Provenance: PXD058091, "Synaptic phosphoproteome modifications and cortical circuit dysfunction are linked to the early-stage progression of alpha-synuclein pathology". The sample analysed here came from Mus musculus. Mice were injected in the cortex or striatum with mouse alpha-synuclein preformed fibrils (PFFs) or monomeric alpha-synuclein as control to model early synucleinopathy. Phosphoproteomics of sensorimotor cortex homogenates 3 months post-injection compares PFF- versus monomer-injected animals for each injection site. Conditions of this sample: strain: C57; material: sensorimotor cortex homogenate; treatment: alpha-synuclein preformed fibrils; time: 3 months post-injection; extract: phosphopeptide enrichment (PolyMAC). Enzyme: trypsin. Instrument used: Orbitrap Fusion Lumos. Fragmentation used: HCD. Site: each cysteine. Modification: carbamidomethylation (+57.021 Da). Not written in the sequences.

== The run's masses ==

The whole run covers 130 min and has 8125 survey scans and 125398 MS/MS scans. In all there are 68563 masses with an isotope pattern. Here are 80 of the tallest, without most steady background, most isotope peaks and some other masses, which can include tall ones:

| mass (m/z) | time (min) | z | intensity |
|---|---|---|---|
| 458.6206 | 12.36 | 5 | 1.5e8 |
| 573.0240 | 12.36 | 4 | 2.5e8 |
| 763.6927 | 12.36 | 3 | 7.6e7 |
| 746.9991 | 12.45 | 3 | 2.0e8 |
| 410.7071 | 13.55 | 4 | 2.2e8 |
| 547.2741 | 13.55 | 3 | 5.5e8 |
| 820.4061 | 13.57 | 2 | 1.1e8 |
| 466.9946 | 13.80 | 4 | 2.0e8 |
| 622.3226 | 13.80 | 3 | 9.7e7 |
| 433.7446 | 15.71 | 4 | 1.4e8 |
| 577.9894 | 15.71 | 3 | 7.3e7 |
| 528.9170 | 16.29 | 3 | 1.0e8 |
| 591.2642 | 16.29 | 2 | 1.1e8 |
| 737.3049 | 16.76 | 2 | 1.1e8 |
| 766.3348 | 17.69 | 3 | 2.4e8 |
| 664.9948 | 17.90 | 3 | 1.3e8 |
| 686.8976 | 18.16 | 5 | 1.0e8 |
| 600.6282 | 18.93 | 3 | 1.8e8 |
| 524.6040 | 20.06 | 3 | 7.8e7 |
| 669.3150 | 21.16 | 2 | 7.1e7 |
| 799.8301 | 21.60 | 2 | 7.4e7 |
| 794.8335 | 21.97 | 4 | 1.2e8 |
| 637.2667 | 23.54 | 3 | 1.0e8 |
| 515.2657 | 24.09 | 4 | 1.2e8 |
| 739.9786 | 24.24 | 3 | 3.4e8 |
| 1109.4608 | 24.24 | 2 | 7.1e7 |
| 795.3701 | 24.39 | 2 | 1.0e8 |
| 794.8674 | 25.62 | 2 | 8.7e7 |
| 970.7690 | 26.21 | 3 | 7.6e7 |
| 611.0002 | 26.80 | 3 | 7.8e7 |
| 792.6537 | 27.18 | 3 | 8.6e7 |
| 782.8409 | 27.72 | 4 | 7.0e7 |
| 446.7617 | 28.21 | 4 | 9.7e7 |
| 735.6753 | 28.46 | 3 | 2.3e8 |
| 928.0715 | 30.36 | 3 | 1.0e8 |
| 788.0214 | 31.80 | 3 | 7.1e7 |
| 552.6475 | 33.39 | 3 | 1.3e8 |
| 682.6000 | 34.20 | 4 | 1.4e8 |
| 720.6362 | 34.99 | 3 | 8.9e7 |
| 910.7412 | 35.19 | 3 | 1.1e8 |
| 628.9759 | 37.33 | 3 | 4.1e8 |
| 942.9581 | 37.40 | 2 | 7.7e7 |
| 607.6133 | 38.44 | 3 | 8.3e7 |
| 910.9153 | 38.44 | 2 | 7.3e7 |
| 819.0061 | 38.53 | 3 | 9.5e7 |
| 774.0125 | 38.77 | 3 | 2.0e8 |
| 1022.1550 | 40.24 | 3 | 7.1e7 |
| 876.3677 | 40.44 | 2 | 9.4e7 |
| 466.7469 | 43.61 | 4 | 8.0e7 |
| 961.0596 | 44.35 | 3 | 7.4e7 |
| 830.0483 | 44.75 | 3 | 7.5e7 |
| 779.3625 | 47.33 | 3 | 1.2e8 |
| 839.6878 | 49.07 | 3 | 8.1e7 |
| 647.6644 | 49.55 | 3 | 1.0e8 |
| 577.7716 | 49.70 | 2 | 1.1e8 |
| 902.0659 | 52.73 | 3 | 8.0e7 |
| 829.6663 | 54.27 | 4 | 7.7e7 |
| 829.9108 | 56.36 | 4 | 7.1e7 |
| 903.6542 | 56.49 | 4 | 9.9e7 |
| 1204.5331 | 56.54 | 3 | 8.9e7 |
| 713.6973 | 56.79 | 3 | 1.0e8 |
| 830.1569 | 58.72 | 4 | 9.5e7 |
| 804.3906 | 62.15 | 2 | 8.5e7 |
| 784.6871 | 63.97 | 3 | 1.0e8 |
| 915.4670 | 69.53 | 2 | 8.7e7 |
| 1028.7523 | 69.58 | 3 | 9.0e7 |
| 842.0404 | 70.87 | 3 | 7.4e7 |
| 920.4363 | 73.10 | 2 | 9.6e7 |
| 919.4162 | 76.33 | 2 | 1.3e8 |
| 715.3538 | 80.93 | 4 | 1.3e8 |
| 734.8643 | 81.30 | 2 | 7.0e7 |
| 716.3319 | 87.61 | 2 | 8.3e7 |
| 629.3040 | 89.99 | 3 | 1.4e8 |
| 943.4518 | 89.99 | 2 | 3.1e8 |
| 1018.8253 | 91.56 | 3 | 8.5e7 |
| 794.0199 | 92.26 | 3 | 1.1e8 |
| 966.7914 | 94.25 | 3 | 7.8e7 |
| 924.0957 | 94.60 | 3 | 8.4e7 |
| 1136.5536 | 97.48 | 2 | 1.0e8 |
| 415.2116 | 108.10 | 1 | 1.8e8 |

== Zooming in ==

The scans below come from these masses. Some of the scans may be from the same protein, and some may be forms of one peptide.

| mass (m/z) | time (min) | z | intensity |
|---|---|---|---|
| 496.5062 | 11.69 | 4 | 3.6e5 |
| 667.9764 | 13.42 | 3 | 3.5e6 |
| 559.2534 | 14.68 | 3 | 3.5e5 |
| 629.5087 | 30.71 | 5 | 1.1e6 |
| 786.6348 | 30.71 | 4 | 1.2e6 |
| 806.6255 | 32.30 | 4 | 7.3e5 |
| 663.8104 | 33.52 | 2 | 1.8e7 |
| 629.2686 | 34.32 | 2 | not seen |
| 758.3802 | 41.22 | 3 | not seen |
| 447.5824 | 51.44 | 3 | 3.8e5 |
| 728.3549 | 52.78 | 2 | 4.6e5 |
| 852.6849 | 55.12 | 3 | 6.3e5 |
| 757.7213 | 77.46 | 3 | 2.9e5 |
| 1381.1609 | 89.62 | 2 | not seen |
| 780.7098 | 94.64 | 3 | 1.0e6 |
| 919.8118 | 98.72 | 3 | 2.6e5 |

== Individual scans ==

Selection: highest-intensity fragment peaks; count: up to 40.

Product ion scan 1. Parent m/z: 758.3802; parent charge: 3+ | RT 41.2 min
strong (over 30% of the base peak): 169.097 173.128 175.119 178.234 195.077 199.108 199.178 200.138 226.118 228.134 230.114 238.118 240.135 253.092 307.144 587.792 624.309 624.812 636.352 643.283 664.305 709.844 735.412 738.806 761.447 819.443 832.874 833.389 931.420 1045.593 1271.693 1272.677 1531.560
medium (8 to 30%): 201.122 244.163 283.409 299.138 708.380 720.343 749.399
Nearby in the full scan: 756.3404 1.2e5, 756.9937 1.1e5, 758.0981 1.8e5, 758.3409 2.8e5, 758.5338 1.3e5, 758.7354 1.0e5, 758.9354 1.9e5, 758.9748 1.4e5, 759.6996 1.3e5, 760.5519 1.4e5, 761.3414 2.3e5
Ion assignments: 761.447 y7, 1045.593 y10, 1271.693 y12, 636.352 y12 2+, 735.412 y14 2+, 819.443 y16 2+
Hits:
- NSS(+79.97)PAVPAPTPEGVQAVNTTKK 45%
- NS(+79.97)SPAVPAPTPEGVQAVNTTKK 15%
Same sequence; the site is what is uncertain.

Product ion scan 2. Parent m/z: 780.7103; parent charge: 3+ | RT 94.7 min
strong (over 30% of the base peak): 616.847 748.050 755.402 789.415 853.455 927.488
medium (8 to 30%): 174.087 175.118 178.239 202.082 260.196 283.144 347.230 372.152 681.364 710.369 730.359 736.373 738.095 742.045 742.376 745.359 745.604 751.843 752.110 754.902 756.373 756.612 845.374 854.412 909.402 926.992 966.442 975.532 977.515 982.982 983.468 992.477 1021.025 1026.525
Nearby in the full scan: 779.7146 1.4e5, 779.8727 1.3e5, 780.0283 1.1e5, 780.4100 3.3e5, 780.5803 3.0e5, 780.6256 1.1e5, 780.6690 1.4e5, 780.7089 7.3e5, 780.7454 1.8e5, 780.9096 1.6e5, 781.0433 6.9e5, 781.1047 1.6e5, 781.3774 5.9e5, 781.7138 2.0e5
Ion assignments: 260.196 y2, 347.230 y3, 616.847 y11 2+, 681.364 y12 2+, 754.902 y13 2+, 1026.525 y17 2+, 202.082 b2, 789.415 y14-H3PO4 2+, 853.455 y15-H3PO4 2+, 926.992 y16-H3PO4 2+, 977.515 y17-H3PO4 2+, 1021.025 y18-H3PO4 2+, 372.152 b4-H2O, 174.087 a2, 748.050 precursor-H3PO4 3+, 927.488 y16-H3PO4 2+ M+1
Hits:
- NSSTFKS(+79.97)FEERVETTVASLK 95%

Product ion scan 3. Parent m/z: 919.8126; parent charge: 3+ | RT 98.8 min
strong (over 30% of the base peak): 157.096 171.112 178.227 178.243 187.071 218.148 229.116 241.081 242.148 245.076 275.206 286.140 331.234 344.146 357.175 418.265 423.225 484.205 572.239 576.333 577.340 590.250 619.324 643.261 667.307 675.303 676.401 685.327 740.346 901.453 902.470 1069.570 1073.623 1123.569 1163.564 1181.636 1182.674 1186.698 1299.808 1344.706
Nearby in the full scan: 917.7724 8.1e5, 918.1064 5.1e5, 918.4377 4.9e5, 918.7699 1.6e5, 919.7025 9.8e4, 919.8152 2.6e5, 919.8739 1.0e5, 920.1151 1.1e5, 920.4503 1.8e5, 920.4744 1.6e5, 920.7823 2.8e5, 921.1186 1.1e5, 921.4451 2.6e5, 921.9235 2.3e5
Ion assignments: none made
Hits: unknown

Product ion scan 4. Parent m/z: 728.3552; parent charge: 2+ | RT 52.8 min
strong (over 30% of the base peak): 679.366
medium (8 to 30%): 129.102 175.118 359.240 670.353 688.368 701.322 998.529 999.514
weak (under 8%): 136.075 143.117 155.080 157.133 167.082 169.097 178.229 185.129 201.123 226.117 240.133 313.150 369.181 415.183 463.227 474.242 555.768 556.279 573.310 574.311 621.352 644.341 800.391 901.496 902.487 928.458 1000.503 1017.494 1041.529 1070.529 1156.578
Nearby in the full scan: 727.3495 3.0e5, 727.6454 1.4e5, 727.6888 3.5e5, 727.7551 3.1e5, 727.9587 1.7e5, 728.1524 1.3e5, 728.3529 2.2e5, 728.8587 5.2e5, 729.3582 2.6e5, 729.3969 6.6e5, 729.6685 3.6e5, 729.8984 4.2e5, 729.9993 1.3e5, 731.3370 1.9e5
Ion assignments: 175.118 y1, 701.322 y6, 800.391 y7, 928.458 y8, 1041.529 y9, 1156.578 y10, 415.183 b4
Hits:
- EGLDLQVPEDANR 99%

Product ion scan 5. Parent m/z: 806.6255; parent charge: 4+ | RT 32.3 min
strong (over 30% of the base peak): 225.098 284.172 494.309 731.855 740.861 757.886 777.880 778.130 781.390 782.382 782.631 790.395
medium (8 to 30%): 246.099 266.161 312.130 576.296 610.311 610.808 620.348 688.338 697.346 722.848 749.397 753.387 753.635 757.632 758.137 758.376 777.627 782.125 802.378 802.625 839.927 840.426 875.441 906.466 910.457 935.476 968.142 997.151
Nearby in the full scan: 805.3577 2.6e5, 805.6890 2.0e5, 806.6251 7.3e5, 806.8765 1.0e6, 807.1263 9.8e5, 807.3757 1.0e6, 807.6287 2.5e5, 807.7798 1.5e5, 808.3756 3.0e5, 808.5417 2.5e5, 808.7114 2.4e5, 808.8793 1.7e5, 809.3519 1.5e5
Ion assignments: 284.172 y2, 494.309 y4, 225.098 b2, 312.130 b3, 610.311 b13 2+, 697.346 b15 2+, 740.861 b16 2+, 790.395 b17 2+, 839.927 b18 2+, 875.441 b19 2+, 266.161 y2-H2O, 620.348 y6-H3PO4, 749.397 y7-H3PO4, 688.338 b15-H2O 2+, 731.855 b16-H2O 2+, 781.390 b17-H2O 2+, 910.457 b20-NH3 2+, 782.125 precursor-H3PO4 4+, 610.808 b13 2+ M+1, 840.426 b18 2+ M+1
Hits:
- HSSPVGRPSVGSASSSVVASTS(+79.97)GSKEGS(+79.97)PLHK 30%
- HSSPVGRPSVGSASSSVVASTSGS(+79.97)KEGS(+79.97)PLHK 20%
- HSSPVGRPSVGSASSSVVAS(+79.97)TSGSKEGS(+79.97)PLHK 20%
- HSSPVGRPSVGSASSSVVAST(+79.97)SGSKEGS(+79.97)PLHK 15%
Same sequence; the site is what is uncertain.

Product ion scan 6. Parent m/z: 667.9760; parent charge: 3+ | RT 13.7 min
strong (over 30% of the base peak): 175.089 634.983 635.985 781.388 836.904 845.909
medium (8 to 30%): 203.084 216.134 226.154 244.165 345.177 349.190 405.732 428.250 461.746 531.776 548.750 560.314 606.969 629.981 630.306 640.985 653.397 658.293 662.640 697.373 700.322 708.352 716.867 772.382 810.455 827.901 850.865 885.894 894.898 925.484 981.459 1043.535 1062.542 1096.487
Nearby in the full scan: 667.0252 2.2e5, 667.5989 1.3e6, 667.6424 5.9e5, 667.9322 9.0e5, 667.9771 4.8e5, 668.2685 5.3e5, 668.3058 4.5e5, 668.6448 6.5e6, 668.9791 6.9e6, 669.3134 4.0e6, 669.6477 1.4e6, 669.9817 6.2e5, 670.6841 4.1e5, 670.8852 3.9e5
Ion assignments: 658.293 b7, 630.306 a7
Hits:
- ESTPVGSHITM(+15.99)VSADDPDK 50%

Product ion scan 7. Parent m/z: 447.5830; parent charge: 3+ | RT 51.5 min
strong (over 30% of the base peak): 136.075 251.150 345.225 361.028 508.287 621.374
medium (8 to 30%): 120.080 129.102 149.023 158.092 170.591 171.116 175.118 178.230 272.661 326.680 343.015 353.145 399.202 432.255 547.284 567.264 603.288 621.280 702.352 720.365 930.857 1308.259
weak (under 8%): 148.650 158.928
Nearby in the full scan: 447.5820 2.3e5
Ion assignments: 175.118 y1, 345.225 y3, 508.287 y4, 621.374 y5, 251.150 b2, 720.365 b7, 158.092 y1-NH3, 603.288 b6-H2O, 702.352 b7-H2O, 136.075 immonium Y
Hits:
- LHPDGTVLYGLR 90%

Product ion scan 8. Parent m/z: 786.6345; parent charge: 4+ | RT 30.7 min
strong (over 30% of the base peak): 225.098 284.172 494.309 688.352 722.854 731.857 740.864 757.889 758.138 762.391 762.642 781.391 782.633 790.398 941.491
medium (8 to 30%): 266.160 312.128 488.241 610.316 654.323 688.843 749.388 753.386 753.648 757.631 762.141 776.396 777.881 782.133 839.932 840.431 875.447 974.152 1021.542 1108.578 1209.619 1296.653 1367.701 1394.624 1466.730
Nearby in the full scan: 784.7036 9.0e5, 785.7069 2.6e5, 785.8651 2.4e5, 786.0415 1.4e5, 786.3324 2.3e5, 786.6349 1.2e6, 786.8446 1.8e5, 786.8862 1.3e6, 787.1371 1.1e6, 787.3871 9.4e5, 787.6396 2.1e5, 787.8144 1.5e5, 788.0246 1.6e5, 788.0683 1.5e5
Ion assignments: 284.172 y2, 494.309 y4, 488.241 y8 2+, 1394.624 y13, 225.098 b2, 312.128 b3, 610.316 b13 2+, 740.864 b16 2+, 790.398 b17 2+, 839.932 b18 2+, 875.447 b19 2+, 266.160 y2-H2O, 749.388 y7-H3PO4, 1021.542 y10-H3PO4, 1108.578 y11-H3PO4, 1209.619 y12-H3PO4, 1296.653 y13-H3PO4, 1367.701 y14-H3PO4, 688.352 b15-H2O 2+, 688.843 b15-NH3 2+, 731.857 b16-H2O 2+, 781.391 b17-H2O 2+, 762.141 precursor-H3PO4 4+, 782.133 precursor-H2O 4+, 762.391 precursor-H3PO4 4+ M+1, 762.642 precursor-H3PO4 4+ M+2, 840.431 b18 2+ M+1
Hits:
- HSSPVGRPSVGSASSSVVASTSGSKEGS(+79.97)PLHK 80%
- HSSPVGRPSVGSASSSVVASTSGS(+79.97)KEGSPLHK 5%
Same sequence; the site is what is uncertain.

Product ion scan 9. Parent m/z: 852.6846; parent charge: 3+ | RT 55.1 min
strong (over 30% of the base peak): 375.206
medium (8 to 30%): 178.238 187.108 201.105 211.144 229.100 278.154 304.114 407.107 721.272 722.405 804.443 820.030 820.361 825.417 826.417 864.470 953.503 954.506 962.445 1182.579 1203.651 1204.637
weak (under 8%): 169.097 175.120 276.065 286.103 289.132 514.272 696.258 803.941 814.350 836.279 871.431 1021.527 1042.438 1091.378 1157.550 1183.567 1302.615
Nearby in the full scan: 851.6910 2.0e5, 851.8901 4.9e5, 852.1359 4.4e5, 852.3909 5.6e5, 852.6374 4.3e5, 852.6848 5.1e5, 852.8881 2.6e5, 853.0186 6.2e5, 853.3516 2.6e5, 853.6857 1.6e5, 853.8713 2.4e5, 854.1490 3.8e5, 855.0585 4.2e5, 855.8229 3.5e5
Ion assignments: 278.154 y2, 375.206 y3, 825.417 y7, 1182.579 y10, 289.132 b2, 721.272 b6, 836.279 b7, 962.445 y18-H3PO4 2+, 1091.378 b10-H3PO4, 696.258 b13-H3PO4 2+, 1042.438 b19-H3PO4 2+, 820.030 precursor-H3PO4 3+, 201.105 internal PM-CO, 211.144 internal IP, 229.100 internal PM, 276.065 internal CD, 407.107 internal CDM, 820.361 precursor-H3PO4 3+ M+1
Hits:
- KCDMADDAS(+79.97)DGKDELSYSIPMK 90%

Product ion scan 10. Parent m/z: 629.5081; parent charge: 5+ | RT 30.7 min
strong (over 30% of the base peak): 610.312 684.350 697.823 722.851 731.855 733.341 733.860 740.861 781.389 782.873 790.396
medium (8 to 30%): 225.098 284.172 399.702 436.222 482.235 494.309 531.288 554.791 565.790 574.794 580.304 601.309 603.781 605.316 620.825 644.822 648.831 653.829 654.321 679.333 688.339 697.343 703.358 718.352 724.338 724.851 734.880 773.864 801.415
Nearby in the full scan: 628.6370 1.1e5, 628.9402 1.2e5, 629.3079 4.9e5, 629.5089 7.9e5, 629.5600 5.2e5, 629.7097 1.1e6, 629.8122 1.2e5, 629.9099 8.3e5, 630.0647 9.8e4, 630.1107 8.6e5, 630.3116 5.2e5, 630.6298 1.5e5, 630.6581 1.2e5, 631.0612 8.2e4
Ion assignments: 284.172 y2, 494.309 y4, 603.781 y11 2+, 697.823 y13 2+, 733.341 y14 2+, 782.873 y15 2+, 225.098 b2, 574.794 b12 2+, 610.312 b13 2+, 653.829 b14 2+, 436.222 b14 3+, 697.343 b15 2+, 740.861 b16 2+, 790.396 b17 2+, 554.791 y11-H3PO4 2+, 605.316 y12-H3PO4 2+, 648.831 y13-H3PO4 2+, 684.350 y14-H3PO4 2+, 724.338 y14-H2O 2+, 773.864 y15-H2O 2+, 703.358 b7-H2O, 565.790 b12-H2O 2+, 601.309 b13-H2O 2+, 644.822 b14-H2O 2+, 688.339 b15-H2O 2+, 731.855 b16-H2O 2+, 781.389 b17-H2O 2+
Hits:
- HSSPVGRPSVGSASSSVVASTSGSKEGS(+79.97)PLHK 70%
- HSSPVGRPSVGSASSSVVASTS(+79.97)GSKEGSPLHK 10%
- HSSPVGRPSVGSASSSVVASTSGS(+79.97)KEGSPLHK 5%
Same sequence; the site is what is uncertain.

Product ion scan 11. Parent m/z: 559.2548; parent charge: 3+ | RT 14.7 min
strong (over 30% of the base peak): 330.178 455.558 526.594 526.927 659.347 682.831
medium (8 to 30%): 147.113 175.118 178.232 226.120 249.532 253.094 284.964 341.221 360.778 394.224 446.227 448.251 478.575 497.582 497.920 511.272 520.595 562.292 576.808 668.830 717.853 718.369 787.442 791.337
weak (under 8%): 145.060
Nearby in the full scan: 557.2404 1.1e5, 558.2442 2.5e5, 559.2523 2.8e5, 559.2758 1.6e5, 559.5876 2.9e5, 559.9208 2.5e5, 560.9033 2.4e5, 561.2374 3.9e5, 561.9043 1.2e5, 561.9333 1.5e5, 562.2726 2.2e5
Ion assignments: 175.118 y1, 448.251 y4, 562.292 y5, 659.347 y6, 330.178 y6 2+, 787.442 y7, 394.224 y7 2+, 576.808 y10 2+, 145.060 b2, 668.830 y12-H3PO4 2+, 791.337 b8-H3PO4, 526.594 precursor-H3PO4 3+, 253.094 internal DH, 526.927 precursor-H3PO4 3+ M+1
Hits:
- SGPS(+79.97)DHDLKPNATTR 95%

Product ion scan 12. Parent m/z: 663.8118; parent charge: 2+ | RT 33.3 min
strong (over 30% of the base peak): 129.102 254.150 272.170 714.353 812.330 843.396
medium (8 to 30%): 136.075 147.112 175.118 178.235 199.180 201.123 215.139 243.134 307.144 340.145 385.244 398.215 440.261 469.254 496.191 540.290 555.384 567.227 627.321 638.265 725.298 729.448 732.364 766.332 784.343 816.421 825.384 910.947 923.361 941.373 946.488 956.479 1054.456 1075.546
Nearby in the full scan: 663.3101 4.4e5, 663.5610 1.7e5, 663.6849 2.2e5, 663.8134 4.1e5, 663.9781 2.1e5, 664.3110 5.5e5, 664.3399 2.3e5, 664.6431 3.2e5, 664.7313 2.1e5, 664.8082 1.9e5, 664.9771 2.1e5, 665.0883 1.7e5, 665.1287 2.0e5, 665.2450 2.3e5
Ion assignments: none made
Hits: no confident match

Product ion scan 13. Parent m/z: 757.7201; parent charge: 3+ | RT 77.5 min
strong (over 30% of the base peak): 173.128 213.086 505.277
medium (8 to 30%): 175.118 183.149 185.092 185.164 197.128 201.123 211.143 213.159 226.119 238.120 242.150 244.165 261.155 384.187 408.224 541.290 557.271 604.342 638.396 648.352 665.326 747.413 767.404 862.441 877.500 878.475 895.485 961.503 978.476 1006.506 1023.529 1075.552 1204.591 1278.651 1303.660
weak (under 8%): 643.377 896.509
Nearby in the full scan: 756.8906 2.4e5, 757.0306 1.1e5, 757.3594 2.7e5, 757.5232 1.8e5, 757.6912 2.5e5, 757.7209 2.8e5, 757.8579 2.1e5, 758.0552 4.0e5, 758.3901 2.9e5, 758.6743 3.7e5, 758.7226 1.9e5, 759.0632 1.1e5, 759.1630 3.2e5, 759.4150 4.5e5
Ion assignments: 261.155 y3, 408.224 y4, 505.277 y5, 604.342 y6, 767.404 y7, 895.485 y8, 1023.529 y9, 1278.651 y12, 242.150 b2, 1006.506 y9-NH3, 384.187 internal PSAQ
Hits:
- QLLKTES(+79.97)LPSAQQYVPFGGK 50%
- QLLKTESLPS(+79.97)AQQYVPFGGK 30%
- QLLKT(+79.97)ESLPSAQQYVPFGGK 10%
Same sequence; the site is what is uncertain.
Likely co-fragmented peptide: LVVENVDVLTQMR (2+, m/z 758.42): 175.118 y1, 213.159 b2, 648.352 y5, 747.413 y6, 862.441 y7, 1075.552 y9, 1204.591 y10, 1303.660 y11

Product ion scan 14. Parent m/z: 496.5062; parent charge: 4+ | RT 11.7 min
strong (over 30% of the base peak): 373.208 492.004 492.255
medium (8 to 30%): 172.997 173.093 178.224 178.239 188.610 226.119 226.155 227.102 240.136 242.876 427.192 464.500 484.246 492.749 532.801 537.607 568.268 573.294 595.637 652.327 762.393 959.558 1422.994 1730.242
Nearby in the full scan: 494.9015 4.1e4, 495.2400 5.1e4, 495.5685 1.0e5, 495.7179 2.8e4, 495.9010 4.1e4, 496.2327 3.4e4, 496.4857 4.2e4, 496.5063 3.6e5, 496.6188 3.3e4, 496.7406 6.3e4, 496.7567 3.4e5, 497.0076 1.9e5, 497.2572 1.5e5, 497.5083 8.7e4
Ion assignments: none made
Hits: not identified

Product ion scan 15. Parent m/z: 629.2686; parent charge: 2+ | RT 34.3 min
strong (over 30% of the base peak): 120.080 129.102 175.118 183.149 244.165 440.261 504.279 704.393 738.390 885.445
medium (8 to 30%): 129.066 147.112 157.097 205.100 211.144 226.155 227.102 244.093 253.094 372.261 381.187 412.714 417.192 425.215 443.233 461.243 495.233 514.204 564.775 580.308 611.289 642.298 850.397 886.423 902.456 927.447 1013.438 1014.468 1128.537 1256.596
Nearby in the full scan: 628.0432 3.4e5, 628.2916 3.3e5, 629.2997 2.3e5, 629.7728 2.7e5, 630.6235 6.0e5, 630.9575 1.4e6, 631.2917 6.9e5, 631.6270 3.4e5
Ion assignments: 175.118 y1, 504.279 y4, 704.393 y6, 902.456 y8-H3PO4
Hits:
- EQS(+79.97)ESLSELR 90%

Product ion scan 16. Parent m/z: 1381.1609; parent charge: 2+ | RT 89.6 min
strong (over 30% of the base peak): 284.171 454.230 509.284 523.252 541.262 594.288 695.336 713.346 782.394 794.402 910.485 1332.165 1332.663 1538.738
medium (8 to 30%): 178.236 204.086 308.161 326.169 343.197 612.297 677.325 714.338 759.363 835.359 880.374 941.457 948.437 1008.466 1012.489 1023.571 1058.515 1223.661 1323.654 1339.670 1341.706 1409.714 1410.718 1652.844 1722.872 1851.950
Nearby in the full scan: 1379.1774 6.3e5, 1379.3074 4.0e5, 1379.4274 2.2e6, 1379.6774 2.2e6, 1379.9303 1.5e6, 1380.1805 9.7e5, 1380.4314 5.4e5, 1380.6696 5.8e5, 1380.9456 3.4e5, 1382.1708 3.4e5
Ion assignments: 284.171 y2, 509.284 y4, 880.374 y7, 1008.466 y8, 326.169 b3, 454.230 b4, 541.262 b5, 612.297 b6, 713.346 b7, 941.457 b9, 1012.489 b10, 782.394 y7-H3PO4, 910.485 y8-H3PO4, 1023.571 y9-H3PO4, 1223.661 y11-H3PO4, 1409.714 y13-H3PO4, 1722.872 y16-H3PO4, 308.161 b3-H2O, 523.252 b5-H2O, 594.288 b6-H2O, 695.336 b7-H2O, 794.402 b8-H2O, 1332.165 precursor-H3PO4 2+, 343.197 internal TLQ, 1332.663 precursor-H3PO4 2+ M+1, 1410.718 y13-H3PO4 M+1
Hits:
- (-17.03)-QTLQSATVEAIEADEAIKGFS(+79.97)PQHK 99%

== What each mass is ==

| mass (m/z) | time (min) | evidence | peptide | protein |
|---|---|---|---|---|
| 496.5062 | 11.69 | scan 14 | unknown | - |
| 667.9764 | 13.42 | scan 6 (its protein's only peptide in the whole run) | ESTPVGSHITM(+15.99)VSADDPDK (uncertain) | Dchs2, if the peptide is right (rests on one peptide) |
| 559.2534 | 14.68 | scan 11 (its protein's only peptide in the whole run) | SGPS(+79.97)DHDLKPNATTR | Pik3c3 (rests on one peptide) |
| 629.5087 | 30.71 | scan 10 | HSSPVGRPSVGSASSSVVASTSGSKEGS(+79.97)PLHK (site uncertain) | Clip2 |
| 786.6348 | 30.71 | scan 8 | HSSPVGRPSVGSASSSVVASTSGSKEGS(+79.97)PLHK (site uncertain) | Clip2 |
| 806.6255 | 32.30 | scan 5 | HSSPVGRPSVGSASSSVVASTS(+79.97)GSKEGS(+79.97)PLHK (site uncertain) | Clip2 |
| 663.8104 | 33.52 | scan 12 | unknown | - |
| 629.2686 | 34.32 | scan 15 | EQS(+79.97)ESLSELR | Mtcl3 |
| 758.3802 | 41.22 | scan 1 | NSS(+79.97)PAVPAPTPEGVQAVNTTKK (only a guess) | Tcof1, if the peptide is right |
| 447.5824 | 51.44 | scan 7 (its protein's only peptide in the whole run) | LHPDGTVLYGLR | Gabrb1 (or a close relative) (rests on one peptide) |
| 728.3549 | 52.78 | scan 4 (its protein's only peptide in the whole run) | EGLDLQVPEDANR | Clstn1 (rests on one peptide) |
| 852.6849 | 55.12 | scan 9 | KCDMADDAS(+79.97)DGKDELSYSIPMK | Frmpd3 |
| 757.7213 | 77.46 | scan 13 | QLLKTES(+79.97)LPSAQQYVPFGGK (site uncertain) | Tiam1 |
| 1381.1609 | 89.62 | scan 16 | (-17.03)-QTLQSATVEAIEADEAIKGFS(+79.97)PQHK | Ppp3ca |
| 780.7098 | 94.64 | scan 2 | NSSTFKS(+79.97)FEERVETTVASLK | Tpd52l1 |
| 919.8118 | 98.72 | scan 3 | unknown | - |